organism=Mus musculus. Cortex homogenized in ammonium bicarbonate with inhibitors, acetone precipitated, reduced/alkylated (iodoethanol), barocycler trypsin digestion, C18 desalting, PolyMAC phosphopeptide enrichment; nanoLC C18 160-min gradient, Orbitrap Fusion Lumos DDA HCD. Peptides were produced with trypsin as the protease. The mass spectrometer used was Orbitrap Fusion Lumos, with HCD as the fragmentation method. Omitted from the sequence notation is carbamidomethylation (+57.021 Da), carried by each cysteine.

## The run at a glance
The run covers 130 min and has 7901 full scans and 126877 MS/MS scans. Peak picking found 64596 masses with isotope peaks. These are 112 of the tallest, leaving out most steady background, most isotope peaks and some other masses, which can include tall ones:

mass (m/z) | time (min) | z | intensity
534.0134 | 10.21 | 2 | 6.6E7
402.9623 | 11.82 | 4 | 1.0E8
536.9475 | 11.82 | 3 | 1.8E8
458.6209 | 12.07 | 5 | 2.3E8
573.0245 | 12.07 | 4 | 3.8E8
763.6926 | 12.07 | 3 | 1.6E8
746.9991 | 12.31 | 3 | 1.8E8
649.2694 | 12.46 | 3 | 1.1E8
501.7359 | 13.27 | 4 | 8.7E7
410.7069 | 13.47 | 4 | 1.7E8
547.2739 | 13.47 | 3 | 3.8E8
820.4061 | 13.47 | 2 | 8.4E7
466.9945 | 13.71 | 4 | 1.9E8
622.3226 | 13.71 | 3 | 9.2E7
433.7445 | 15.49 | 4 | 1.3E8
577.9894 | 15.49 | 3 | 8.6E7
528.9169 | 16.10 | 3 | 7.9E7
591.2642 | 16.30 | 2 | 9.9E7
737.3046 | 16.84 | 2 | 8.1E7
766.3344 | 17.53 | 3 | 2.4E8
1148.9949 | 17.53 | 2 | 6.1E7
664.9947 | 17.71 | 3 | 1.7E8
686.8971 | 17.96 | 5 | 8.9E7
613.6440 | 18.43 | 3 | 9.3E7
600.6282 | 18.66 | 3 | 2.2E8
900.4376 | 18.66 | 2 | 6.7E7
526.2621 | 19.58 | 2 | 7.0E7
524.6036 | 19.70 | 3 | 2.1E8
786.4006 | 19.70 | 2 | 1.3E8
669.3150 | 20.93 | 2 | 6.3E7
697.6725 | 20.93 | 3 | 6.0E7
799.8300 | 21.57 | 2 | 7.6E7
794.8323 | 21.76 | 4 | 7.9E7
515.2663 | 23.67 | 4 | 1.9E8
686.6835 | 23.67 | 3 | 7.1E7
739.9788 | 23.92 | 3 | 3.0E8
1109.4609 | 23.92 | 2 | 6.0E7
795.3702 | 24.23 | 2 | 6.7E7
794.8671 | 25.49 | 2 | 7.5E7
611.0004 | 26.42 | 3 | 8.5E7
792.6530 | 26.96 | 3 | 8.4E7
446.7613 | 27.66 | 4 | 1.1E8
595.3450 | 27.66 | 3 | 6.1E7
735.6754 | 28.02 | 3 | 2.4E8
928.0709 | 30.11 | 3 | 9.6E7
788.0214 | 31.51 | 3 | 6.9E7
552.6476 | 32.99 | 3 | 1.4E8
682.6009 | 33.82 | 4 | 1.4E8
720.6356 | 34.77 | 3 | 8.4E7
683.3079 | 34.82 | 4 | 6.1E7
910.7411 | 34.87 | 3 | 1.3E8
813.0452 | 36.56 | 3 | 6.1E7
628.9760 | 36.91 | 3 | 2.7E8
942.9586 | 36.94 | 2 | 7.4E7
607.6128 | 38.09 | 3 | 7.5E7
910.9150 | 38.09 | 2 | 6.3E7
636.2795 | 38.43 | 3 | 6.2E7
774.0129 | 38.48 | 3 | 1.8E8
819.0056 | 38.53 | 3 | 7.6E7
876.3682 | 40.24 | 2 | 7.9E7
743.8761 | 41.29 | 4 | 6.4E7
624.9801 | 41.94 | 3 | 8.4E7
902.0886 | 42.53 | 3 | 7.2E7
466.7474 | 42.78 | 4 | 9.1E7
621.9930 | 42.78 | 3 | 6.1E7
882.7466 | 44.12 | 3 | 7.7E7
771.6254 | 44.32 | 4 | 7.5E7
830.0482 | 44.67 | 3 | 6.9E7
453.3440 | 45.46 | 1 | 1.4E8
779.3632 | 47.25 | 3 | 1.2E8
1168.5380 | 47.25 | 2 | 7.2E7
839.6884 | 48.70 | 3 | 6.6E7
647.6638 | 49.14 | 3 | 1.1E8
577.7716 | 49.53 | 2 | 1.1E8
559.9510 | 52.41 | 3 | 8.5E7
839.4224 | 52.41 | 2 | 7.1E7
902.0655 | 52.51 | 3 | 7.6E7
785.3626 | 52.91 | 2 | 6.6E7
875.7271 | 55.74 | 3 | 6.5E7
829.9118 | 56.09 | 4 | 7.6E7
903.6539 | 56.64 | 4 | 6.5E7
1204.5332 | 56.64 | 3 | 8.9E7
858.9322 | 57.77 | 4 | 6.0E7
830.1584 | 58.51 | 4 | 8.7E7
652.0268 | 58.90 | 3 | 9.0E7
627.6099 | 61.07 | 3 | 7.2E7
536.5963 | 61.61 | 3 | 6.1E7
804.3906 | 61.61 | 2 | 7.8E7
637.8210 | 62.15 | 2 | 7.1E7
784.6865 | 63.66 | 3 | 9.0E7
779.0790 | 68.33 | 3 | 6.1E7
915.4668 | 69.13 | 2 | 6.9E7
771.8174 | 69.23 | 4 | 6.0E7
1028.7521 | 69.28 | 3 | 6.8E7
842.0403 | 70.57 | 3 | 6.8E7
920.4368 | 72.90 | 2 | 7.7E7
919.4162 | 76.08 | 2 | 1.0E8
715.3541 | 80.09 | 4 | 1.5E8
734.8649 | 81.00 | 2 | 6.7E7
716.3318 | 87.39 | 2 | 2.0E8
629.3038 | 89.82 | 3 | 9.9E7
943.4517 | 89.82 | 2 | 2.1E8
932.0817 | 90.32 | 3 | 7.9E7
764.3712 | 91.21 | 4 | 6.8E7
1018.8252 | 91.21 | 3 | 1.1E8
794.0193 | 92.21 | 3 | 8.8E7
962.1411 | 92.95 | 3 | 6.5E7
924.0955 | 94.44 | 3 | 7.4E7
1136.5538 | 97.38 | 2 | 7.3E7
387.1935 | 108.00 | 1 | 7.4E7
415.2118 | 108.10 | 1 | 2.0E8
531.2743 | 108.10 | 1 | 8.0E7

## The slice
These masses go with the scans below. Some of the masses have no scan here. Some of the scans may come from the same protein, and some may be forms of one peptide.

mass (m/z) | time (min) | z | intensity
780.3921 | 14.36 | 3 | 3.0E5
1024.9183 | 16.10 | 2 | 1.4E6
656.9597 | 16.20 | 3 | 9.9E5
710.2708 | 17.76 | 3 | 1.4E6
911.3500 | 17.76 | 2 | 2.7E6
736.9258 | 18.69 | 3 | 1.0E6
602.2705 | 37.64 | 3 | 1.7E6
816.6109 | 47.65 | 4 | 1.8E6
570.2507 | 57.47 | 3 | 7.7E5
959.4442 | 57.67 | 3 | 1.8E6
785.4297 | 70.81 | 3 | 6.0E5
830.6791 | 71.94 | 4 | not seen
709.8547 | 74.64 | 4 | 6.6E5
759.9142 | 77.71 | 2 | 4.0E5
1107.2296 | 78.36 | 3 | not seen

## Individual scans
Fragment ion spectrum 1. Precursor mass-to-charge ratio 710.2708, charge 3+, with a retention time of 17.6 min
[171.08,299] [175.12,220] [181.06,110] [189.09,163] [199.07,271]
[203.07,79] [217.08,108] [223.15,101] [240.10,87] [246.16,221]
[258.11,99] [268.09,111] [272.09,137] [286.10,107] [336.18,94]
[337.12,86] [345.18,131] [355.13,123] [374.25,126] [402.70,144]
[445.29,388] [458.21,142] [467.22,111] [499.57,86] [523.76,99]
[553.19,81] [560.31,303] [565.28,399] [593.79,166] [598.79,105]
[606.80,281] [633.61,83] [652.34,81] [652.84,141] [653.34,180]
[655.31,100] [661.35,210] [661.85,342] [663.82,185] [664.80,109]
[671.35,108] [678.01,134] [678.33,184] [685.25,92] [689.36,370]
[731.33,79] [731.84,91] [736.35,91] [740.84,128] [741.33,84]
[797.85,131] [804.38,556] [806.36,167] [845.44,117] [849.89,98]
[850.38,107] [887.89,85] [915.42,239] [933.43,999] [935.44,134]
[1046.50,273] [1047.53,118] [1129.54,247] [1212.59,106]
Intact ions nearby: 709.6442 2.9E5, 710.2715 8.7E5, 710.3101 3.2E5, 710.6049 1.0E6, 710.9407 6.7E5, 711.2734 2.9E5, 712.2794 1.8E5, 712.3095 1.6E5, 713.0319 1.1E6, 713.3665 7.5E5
Likeliest peptide: ESSDS[+79.9663]TNTT[+79.9663]IEDEDAKAR
How sure: 25%
Next best: ESSDST[+79.9663]NTT[+79.9663]IEDEDAKAR (20%); ESS[+79.9663]DSTNTT[+79.9663]IEDEDAKAR (15%); ESS[+79.9663]DS[+79.9663]TNTTIEDEDAKAR (10%)
Annotation for the leading candidate:
  175.12 y(1)
  189.09 a(2)
  199.07 b(2)-H2O
  203.07 internal SD
  217.08 b(2)
  223.15 y(4)++
  246.16 y(2)
  286.10 b(3)-H2O
  336.18 y(6)-H2O++
  345.18 y(6)++
  374.25 y(3)
  402.70 y(7)++
  445.29 y(4)
  458.21 y(8)-H2O++
  467.22 y(8)++
  523.76 y(9)++
  560.31 y(5)
  565.28 y(10)-H3PO4++
  671.35 y(6)-H2O
  689.36 y(6)
  804.38 y(7)
  915.42 y(8)-H2O
  933.43 y(8)
  1046.50 y(9)
  1129.54 y(10)-H3PO4

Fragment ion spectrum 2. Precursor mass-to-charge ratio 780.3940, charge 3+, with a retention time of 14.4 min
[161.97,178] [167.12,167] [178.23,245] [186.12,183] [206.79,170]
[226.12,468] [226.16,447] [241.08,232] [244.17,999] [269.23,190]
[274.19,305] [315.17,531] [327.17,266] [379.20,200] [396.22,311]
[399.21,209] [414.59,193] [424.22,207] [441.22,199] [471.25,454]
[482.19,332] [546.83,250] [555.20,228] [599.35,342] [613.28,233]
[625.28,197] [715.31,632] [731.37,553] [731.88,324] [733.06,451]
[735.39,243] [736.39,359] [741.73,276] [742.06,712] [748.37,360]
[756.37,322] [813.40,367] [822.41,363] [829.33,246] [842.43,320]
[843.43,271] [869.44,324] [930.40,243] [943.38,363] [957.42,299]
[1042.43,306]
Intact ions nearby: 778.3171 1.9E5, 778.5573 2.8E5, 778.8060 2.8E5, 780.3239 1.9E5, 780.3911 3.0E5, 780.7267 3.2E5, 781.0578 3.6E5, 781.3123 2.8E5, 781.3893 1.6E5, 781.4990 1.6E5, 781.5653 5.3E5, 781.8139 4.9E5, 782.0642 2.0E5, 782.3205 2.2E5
Likeliest peptide: KADGVKPQTNSTKNSSAITS[+79.9663]PK
How sure: 60%
Next best: KADGVKPQTNSTKNSS[+79.9663]AITSPK (10%); KADGVKPQTNSTKNSSAIT[+79.9663]SPK (10%); KADGVKPQTNSTKNS[+79.9663]SAITSPK (10%)
Annotation for the leading candidate:
  226.16 y(2)-H2O
  244.17 y(2)
  315.17 b(3)
  471.25 b(5)
  599.35 b(6)
  735.39 b(14)++
  813.40 b(16)-H2O++
  822.41 b(16)++

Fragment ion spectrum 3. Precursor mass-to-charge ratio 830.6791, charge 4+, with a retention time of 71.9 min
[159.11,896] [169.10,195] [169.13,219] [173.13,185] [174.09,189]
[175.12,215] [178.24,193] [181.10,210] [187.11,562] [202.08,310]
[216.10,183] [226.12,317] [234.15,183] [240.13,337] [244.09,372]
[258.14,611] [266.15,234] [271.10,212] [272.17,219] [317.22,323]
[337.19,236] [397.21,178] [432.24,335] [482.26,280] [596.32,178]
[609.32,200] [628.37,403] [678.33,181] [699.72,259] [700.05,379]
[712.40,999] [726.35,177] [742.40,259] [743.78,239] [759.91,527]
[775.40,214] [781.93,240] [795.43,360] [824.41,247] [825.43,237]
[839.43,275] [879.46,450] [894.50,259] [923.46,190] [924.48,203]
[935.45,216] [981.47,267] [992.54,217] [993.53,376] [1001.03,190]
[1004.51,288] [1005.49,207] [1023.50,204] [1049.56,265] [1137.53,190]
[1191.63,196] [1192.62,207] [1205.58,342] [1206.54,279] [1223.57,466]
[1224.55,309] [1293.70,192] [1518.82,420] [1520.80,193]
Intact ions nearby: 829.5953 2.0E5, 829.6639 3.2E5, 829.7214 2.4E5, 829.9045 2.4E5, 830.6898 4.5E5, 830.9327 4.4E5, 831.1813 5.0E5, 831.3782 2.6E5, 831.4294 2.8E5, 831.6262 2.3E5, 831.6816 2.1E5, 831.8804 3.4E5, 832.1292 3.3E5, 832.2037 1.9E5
Likeliest peptide: NSSAITS[+79.9663]PKGSLPPAALEPQTTVIHNPVDGIK
How sure: 45%
Next best: NSS[+79.9663]AITSPKGSLPPAALEPQTTVIHNPVDGIK (15%); NSSAIT[+79.9663]SPKGSLPPAALEPQTTVIHNPVDGIK (10%); NSSAITSPKGS[+79.9663]LPPAALEPQTTVIHNPVDGIK (10%)
Annotation for the leading candidate:
  159.11 y(3)++
  174.09 a(2)
  202.08 b(2)
  240.13 internal PAA
  258.14 internal GSL
  266.15 internal PPA
  271.10 b(3)-H2O
  317.22 y(3)
  337.19 internal PPAA
  432.24 y(4)
  482.26 internal PAALE
  628.37 y(6)
  699.72 y(20)+++
  700.05 y(20)+++ isotope
  742.40 y(7)
  759.91 y(14)++
  879.46 y(8)
  992.54 y(9)
  1005.49 b(20)-NH3++
  1205.58 b(12)-H2O
  1206.54 b(12)-NH3
  1223.57 b(12)
  1293.70 y(12)
  1518.82 y(14)

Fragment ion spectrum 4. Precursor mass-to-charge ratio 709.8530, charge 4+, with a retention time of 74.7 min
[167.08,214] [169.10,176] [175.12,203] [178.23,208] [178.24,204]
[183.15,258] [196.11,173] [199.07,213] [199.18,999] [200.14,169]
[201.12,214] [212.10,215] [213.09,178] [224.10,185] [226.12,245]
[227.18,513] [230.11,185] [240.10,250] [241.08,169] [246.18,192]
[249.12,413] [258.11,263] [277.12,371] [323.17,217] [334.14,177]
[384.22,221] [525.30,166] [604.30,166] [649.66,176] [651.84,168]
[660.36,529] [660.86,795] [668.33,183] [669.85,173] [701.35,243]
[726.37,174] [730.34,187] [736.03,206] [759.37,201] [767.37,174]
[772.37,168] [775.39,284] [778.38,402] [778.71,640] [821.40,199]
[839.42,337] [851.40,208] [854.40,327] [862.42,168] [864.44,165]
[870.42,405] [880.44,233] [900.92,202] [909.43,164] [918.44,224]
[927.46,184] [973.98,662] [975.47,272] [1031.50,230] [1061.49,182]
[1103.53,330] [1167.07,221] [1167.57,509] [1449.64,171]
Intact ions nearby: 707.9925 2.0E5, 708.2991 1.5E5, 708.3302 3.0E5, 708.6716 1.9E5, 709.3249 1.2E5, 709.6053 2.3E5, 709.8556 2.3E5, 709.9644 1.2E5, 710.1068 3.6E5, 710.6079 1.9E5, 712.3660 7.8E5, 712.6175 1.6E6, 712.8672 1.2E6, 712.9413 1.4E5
Likeliest peptide: LLFEGAGSN[+0.9840]PGDKTLEDRFFEHEVK
How sure: 70%
Annotation:
  199.18 a(2)
  227.18 b(2)
  240.10 internal EGA-H2O
  246.18 y(2)
  258.11 internal EGA
  334.14 internal FEG
  649.66 y(16)+++
  668.33 y(10)++
  736.03 y(19)+++
  775.39 b(8)
  778.71 y(21)+++
  821.40 b(22)+++
  839.42 y(13)++
  918.44 y(7)-NH3
  973.98 y(16)++
  1031.50 y(17)++
  1103.53 y(19)++
  1167.57 y(21)++

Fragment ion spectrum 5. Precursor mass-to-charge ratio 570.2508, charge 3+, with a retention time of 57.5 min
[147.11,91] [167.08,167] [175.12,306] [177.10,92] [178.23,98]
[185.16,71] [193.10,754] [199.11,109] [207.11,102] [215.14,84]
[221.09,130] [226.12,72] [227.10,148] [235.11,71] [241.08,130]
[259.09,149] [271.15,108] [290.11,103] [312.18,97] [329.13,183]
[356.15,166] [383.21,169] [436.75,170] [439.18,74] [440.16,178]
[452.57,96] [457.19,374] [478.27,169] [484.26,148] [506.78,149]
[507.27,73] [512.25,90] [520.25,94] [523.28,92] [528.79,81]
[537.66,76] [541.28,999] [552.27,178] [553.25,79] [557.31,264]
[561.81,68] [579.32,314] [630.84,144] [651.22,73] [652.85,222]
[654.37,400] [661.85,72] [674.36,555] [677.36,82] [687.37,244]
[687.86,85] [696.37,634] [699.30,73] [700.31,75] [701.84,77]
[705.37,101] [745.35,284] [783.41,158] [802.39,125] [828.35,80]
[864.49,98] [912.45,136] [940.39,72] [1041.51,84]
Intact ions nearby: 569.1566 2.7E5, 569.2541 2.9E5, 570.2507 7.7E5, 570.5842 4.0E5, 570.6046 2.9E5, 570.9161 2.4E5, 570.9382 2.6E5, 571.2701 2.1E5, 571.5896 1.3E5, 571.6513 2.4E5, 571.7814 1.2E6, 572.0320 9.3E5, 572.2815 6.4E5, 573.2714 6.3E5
Likeliest peptide: QMS[+79.9663]QLEEELGTAHR
How sure: 99%
Annotation:
  175.12 y(1)
  271.15 y(5)++
  312.18 y(2)
  329.13 b(3)-H3PO4
  383.21 y(3)
  457.19 b(4)-H3PO4
  484.26 y(4)
  523.28 y(5)-H2O
  541.28 y(5)
  651.22 b(5)-NH3
  654.37 y(6)
  783.41 y(7)
  828.35 b(7)-H3PO4
  912.45 y(8)

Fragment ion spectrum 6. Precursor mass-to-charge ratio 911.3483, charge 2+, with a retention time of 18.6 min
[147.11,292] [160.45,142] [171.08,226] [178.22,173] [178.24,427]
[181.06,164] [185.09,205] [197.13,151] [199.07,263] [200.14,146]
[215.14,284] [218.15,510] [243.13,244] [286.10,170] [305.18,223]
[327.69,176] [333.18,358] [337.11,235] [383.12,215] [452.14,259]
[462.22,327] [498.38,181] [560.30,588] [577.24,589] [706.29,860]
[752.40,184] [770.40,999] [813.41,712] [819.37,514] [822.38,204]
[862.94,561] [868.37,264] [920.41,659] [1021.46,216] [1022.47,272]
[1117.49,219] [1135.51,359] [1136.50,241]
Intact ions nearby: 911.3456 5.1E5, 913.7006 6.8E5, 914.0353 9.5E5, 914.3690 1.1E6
Likeliest peptide: ES[+79.9663]SDSTNTTIEDEDAK
How sure: 35%
Next best: ESS[+79.9663]DSTNTTIEDEDAK (30%); ESSDS[+79.9663]TNTTIEDEDAK (25%); ESSDST[+79.9663]NTTIEDEDAK (5%)
Annotation for the leading candidate:
  147.11 y(1)
  197.13 internal TI-H2O
  199.07 b(2)-H3PO4
  200.14 y(2)-H2O
  215.14 internal TI
  218.15 y(2)
  243.13 internal IE
  286.10 b(3)-H3PO4
  333.18 y(3)
  462.22 y(4)
  577.24 y(5)
  706.29 y(6)
  819.37 y(7)
  920.41 y(8)
  1021.46 y(9)
  1022.47 y(9) isotope
  1117.49 y(10)-H2O
  1135.51 y(10)

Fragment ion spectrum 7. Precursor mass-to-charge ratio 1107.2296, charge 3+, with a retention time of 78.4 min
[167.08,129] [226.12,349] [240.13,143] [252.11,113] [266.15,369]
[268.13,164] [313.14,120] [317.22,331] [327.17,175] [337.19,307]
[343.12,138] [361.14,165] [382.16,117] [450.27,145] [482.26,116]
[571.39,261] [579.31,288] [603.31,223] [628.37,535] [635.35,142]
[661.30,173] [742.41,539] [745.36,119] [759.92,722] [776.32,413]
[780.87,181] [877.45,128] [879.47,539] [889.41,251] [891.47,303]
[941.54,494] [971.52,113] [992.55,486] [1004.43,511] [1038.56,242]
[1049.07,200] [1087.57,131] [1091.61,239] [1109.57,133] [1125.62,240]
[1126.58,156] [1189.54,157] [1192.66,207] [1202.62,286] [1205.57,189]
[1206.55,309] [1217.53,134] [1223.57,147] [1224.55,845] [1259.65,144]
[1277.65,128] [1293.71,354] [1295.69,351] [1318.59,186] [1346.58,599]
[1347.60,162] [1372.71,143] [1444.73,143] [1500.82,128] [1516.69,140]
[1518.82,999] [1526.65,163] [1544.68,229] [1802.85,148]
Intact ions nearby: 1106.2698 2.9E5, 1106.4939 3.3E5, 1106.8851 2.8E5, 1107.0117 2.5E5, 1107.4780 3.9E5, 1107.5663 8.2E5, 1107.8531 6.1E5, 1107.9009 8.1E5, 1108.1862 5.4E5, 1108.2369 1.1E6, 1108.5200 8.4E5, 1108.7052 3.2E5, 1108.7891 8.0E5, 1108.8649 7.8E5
Likeliest peptide: NSSAITS[+79.9663]PKGSLPPAALEPQTTVIHNPVDGIK
How sure: 45%
Next best: NSSAITSPKGS[+79.9663]LPPAALEPQTTVIHNPVDGIK (20%); NSSAIT[+79.9663]SPKGSLPPAALEPQTTVIHNPVDGIK (15%); NSS[+79.9663]AITSPKGSLPPAALEPQTTVIHNPVDGIK (5%)
Annotation for the leading candidate:
  240.13 internal PAA
  266.15 internal PPA
  317.22 y(3)
  327.17 internal PQT
  337.19 internal PPAA
  343.12 b(4)-NH3
  450.27 internal PPAAL
  482.26 internal PAALE
  579.31 internal PPAALE
  628.37 y(6)
  742.41 y(7)
  759.92 y(14)++
  879.47 y(8)
  992.55 y(9)
  1049.07 y(20)++
  1091.61 y(10)
  1192.66 y(11)
  1223.57 b(12)
  1293.71 y(12)
  1444.73 b(28)++
  1500.82 y(14)-H2O
  1518.82 y(14)

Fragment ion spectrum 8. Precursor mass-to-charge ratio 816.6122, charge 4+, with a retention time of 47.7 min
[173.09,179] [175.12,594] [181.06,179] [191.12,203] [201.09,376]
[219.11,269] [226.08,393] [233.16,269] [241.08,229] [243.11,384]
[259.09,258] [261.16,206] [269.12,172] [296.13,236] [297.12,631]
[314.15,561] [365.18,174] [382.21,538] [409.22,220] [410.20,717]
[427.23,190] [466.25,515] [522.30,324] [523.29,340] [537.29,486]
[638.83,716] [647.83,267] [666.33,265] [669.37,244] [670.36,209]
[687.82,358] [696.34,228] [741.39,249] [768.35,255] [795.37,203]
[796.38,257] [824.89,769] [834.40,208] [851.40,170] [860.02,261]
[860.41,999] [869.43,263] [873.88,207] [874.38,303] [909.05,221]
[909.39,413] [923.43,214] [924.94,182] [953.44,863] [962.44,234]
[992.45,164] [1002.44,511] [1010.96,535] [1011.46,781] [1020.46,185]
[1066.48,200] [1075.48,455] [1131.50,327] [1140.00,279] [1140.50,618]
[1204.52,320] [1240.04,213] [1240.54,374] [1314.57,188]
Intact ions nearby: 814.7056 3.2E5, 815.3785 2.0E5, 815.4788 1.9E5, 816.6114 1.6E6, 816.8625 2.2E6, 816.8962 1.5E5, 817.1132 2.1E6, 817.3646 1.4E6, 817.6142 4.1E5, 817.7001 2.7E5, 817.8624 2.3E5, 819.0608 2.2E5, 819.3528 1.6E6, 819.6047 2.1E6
Likeliest peptide: QNALLFAEEEDGEAGAEDKRS[+79.9663]QEEAPGHR
How sure: 99%
Annotation:
  173.09 internal AE-CO
  175.12 y(1)
  191.12 internal FA-CO
  201.09 internal AE
  219.11 internal FA
  226.08 b(2)-NH3
  233.16 internal LF-CO
  241.08 internal EE-H2O
  243.11 b(2)
  259.09 internal EE
  261.16 internal LF
  296.13 b(3)-H2O
  297.12 b(3)-NH3
  314.15 b(3)
  409.22 b(4)-H2O
  410.20 b(4)-NH3
  427.23 b(4)
  466.25 y(4)
  522.30 b(5)-H2O
  523.29 b(5)-NH3
  537.29 y(5)
  638.83 y(11)-H3PO4++
  666.33 y(6)
  669.37 b(6)-H2O
  687.82 y(11)++
  696.34 y(12)-H3PO4++
  741.39 b(7)-NH3
  795.37 y(7)
  796.38 y(14)-H3PO4++
  824.89 y(15)-H3PO4++
  860.41 y(16)-H3PO4++
  873.88 y(15)++
  874.38 y(15)++ isotope
  909.39 y(16)++
  923.43 y(8)
  924.94 y(17)-H3PO4++
  953.44 y(18)-H3PO4++
  992.45 y(9)-H3PO4
  1002.44 y(18)++
  1010.96 y(19)-H3PO4++
  1011.46 y(19)-H3PO4++ isotope
  1075.48 y(20)-H3PO4++
  1140.00 y(21)-H3PO4++
  1140.50 y(21)-H3PO4++ isotope
  1204.52 y(22)-H3PO4++
  1240.04 y(23)-H3PO4++
  1240.54 y(23)-H3PO4++ isotope

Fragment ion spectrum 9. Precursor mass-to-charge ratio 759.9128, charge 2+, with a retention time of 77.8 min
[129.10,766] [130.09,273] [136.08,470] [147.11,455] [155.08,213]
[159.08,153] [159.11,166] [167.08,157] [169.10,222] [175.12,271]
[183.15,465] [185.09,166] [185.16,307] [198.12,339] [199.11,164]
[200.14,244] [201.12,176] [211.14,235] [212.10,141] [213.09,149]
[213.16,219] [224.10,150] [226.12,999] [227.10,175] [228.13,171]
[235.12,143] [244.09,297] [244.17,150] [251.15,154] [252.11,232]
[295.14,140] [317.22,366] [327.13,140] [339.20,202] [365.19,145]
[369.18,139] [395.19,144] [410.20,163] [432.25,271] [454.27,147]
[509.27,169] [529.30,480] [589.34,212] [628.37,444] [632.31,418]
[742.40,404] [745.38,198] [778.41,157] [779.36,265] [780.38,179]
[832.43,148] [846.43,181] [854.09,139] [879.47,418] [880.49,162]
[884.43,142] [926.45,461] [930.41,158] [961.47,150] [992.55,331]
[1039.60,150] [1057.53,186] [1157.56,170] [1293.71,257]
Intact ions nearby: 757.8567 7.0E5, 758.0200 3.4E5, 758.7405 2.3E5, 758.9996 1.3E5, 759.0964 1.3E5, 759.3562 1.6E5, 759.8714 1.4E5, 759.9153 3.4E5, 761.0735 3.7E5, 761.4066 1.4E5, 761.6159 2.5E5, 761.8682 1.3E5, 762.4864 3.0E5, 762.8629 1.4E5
Likeliest peptide: PQTTVIHNPVDGIK
How sure: 99%
Annotation:
  129.10 y(1)-H2O
  130.09 y(1)-NH3
  147.11 y(1)
  198.12 a(2)
  226.12 b(2)
  317.22 y(3)
  365.19 internal IHN
  369.18 internal PVDG
  410.20 b(4)-H2O
  432.25 y(4)
  509.27 b(5)-H2O
  628.37 y(6)
  742.40 y(7)
  879.47 y(8)
  992.55 y(9)
  1293.71 y(12)

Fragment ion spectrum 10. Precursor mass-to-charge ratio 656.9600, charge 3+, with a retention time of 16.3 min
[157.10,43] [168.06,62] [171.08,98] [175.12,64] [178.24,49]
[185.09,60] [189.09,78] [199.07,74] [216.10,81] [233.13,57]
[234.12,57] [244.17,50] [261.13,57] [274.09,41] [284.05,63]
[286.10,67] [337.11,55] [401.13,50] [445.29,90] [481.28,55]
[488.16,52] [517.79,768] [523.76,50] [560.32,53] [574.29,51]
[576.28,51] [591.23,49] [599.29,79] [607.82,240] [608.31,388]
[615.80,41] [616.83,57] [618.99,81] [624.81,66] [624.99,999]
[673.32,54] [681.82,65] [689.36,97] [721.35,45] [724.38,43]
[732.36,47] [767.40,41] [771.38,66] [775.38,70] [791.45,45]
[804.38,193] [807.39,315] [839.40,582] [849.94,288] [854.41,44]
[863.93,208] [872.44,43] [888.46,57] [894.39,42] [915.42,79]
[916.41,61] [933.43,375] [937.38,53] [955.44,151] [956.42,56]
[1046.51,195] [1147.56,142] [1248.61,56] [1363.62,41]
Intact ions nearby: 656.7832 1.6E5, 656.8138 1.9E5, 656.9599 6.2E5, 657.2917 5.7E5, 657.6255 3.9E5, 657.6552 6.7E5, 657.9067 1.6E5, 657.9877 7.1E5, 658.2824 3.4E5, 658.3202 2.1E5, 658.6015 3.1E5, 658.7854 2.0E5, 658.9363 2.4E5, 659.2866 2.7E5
Likeliest peptide: ESSDSTNTTIEDEDAKAR
How sure: 99%
Annotation:
  175.12 y(1)
  189.09 a(2)
  199.07 b(2)-H2O
  286.10 b(3)-H2O
  401.13 b(4)-H2O
  445.29 y(4)
  488.16 b(5)-H2O
  523.76 y(9)++
  560.32 y(5)
  574.29 y(10)++
  615.80 y(11)-H2O++
  624.81 y(11)++
  673.32 y(12)-NH3++
  681.82 y(12)++
  689.36 y(6)
  732.36 y(13)++
  804.38 y(7)
  915.42 y(8)-H2O
  916.41 y(8)-NH3
  933.43 y(8)
  1046.51 y(9)
  1147.56 y(10)
  1248.61 y(11)

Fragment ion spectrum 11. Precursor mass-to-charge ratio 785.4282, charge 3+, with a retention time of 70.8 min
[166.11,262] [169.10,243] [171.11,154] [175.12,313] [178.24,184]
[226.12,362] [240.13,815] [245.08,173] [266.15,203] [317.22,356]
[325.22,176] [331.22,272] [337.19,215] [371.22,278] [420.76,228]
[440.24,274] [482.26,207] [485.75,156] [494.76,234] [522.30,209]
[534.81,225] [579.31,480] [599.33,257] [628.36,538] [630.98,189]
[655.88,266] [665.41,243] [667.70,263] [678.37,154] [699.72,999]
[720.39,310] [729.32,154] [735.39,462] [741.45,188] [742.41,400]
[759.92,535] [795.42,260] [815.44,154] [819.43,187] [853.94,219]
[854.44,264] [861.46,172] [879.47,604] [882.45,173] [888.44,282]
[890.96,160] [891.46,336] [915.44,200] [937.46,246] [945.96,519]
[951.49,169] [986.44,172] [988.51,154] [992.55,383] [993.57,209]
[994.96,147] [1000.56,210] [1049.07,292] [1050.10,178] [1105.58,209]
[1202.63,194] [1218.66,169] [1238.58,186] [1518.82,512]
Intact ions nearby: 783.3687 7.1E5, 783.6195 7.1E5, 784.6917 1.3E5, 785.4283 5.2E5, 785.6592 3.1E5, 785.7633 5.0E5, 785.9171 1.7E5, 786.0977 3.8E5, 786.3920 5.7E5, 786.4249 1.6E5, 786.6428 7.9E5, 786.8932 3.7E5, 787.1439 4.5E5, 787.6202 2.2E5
Against scan 9, this peptide measures about 835.45 Da heavier. Recurring here: scan 9's y(3), y(6), y(7), y(8) and y(9).
Likeliest peptide: GSLPPAALEPQTTVIHNPVDGIK
How sure: 90%
Annotation:
  240.13 b(3)-H2O
  266.15 internal PPA
  317.22 y(3)
  337.19 b(4)-H2O
  440.24 y(8)++
  482.26 internal PAALE
  579.31 internal PPAALE
  628.36 y(6)
  699.72 y(20)+++
  742.41 y(7)
  759.92 y(14)++
  815.44 y(15)-H2O++
  861.46 y(8)-H2O
  879.47 y(8)
  992.55 y(9)
  1000.56 y(19)++
  1049.07 y(20)++
  1518.82 y(14)

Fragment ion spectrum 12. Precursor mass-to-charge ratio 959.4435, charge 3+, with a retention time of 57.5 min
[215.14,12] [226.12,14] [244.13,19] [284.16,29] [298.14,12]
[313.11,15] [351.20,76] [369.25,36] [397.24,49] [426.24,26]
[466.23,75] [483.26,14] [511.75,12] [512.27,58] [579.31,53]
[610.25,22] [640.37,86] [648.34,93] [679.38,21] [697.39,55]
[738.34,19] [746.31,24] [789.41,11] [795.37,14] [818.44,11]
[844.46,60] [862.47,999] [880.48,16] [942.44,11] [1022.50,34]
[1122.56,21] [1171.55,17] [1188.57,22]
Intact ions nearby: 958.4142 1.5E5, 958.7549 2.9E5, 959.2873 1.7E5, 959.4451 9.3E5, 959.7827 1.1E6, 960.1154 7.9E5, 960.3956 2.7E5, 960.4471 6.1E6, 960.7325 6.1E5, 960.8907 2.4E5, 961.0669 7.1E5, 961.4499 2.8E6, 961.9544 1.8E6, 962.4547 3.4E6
Likeliest peptide: SSCSLPPSLTTSTLASPS[+79.9663]PPSSGHSTPR
How sure: 35%
Next best: SSCSLPPSLTTSTLAS[+79.9663]PSPPSSGHSTPR (15%)
Annotation for the leading candidate:
  511.75 y(10)++
  1022.50 y(10)
  1122.56 y(23)-H3PO4++
  1171.55 y(23)++
  1188.57 y(12)-H3PO4

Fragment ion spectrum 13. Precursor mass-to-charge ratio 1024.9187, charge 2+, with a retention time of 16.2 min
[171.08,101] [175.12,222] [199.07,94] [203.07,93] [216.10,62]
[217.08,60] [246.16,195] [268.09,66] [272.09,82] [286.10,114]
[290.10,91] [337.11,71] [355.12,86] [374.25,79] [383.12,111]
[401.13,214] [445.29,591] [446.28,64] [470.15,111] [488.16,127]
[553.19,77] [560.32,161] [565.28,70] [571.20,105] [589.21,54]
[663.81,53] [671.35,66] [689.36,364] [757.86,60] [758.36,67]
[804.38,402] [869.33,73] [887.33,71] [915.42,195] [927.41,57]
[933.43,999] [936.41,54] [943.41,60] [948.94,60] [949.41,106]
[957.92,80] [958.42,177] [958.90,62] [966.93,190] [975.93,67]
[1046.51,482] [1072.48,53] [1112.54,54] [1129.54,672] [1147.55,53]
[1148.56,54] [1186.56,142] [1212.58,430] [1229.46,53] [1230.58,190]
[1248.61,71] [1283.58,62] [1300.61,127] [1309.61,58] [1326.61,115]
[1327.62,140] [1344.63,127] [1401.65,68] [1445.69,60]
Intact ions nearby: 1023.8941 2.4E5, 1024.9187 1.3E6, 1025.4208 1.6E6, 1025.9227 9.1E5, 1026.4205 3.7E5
Against scan 10, this peptide measures about 79.96 Da heavier. The peaks in common include scan 10's y(1), y(4), y(5), y(6), y(7), y(8) and y(9).
Likeliest peptide: ESSDSTNTT[+79.9663]IEDEDAKAR
How sure: 75%
Next best: ESSDSTNT[+79.9663]TIEDEDAKAR (20%)
Annotation for the leading candidate:
  175.12 y(1)
  199.07 b(2)-H2O
  203.07 internal SD
  216.10 internal TN
  217.08 b(2)
  246.16 y(2)
  272.09 internal SSD-H2O
  286.10 b(3)-H2O
  290.10 internal SSD
  374.25 y(3)
  401.13 b(4)-H2O
  445.29 y(4)
  488.16 b(5)-H2O
  560.32 y(5)
  565.28 y(10)-H3PO4++
  589.21 b(6)-H2O
  671.35 y(6)-H2O
  689.36 y(6)
  804.38 y(7)
  915.42 y(8)-H2O
  933.43 y(8)
  975.93 precursor-H3PO4++
  1046.51 y(9)
  1129.54 y(10)-H3PO4
  1230.58 y(11)-H3PO4
  1344.63 y(12)-H3PO4
  1445.69 y(13)-H3PO4

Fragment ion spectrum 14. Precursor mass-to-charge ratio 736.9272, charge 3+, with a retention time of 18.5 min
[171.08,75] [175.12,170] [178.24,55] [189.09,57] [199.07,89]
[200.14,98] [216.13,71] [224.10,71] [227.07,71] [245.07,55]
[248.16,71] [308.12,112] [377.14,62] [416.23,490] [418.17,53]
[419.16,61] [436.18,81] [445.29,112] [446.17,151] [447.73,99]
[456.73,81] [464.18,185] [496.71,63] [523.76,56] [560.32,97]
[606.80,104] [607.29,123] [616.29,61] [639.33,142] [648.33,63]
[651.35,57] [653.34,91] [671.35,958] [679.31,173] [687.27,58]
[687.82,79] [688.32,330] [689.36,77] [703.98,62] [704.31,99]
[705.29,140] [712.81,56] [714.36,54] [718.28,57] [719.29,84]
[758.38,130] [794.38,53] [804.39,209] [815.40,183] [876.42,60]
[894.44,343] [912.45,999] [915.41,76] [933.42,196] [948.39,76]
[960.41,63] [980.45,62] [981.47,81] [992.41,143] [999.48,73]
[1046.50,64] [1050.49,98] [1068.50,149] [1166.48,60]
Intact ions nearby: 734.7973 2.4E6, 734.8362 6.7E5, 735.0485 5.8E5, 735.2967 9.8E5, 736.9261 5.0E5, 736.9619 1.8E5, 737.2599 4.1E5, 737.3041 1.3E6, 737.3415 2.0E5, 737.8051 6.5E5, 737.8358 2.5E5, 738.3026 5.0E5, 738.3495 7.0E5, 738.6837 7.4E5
Likeliest peptide: ES[+79.9663]S[+79.9663]DS[+79.9663]TNTTIEDEDAKAR
How sure: 15%
Next best: ES[+79.9663]SDS[+79.9663]T[+79.9663]NTTIEDEDAKAR (10%); ES[+79.9663]S[+79.9663]DST[+79.9663]NTTIEDEDAKAR (10%); ESS[+79.9663]DS[+79.9663]T[+79.9663]NTTIEDEDAKAR (5%)
Annotation for the leading candidate:
  175.12 y(1)
  199.07 b(2)-H3PO4
  445.29 y(4)
  523.76 y(9)++
  560.32 y(5)
  616.29 y(11)-NH3++
  671.35 y(6)-H2O
  689.36 y(6)
  804.39 y(7)
  915.41 y(8)-H2O
  933.42 y(8)
  1046.50 y(9)

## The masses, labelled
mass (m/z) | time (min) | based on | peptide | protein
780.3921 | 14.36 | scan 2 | KADGVKPQTNSTKNSSAITS[+79.9663]PK (site uncertain) | Camk2b
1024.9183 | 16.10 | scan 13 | ESSDSTNTT[+79.9663]IEDEDAKAR (site uncertain) | Camk2b
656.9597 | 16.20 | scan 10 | ESSDSTNTTIEDEDAKAR | Camk2b
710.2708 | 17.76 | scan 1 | ESSDS[+79.9663]TNTT[+79.9663]IEDEDAKAR (only a guess) | Camk2b, if the peptide is right
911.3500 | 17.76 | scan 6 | ES[+79.9663]SDSTNTTIEDEDAK (site uncertain) | Camk2b
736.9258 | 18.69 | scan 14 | ES[+79.9663]S[+79.9663]DS[+79.9663]TNTTIEDEDAKAR (only a guess) | Camk2b, if the peptide is right
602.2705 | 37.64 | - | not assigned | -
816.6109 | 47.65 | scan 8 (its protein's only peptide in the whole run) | QNALLFAEEEDGEAGAEDKRS[+79.9663]QEEAPGHR | Vgf (rests on one peptide)
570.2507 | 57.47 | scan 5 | QMS[+79.9663]QLEEELGTAHR | Ppfia3
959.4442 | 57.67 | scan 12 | SSCSLPPSLTTSTLASPS[+79.9663]PPSSGHSTPR (only a guess) | Ppfia3, if the peptide is right
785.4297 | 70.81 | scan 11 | GSLPPAALEPQTTVIHNPVDGIK | Camk2b
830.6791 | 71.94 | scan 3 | NSSAITS[+79.9663]PKGSLPPAALEPQTTVIHNPVDGIK (site uncertain) | Camk2b
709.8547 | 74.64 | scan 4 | LLFEGAGSN[+0.9840]PGDKTLEDRFFEHEVK (uncertain) | Atp6v0d1, if the peptide is right
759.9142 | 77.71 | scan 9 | PQTTVIHNPVDGIK | Camk2b
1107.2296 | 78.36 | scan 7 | NSSAITS[+79.9663]PKGSLPPAALEPQTTVIHNPVDGIK (site uncertain) | Camk2b

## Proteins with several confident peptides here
- Scans 2, 3, 6, 7, 9, 10, 11 and 13: 6 peptides of Calcium/calmodulin-dependent protein kinase type II subunit beta (Camk2b, P28652). These scans cover residues 348-410 of its 542 residues. Scans 1 and 14 may belong here too.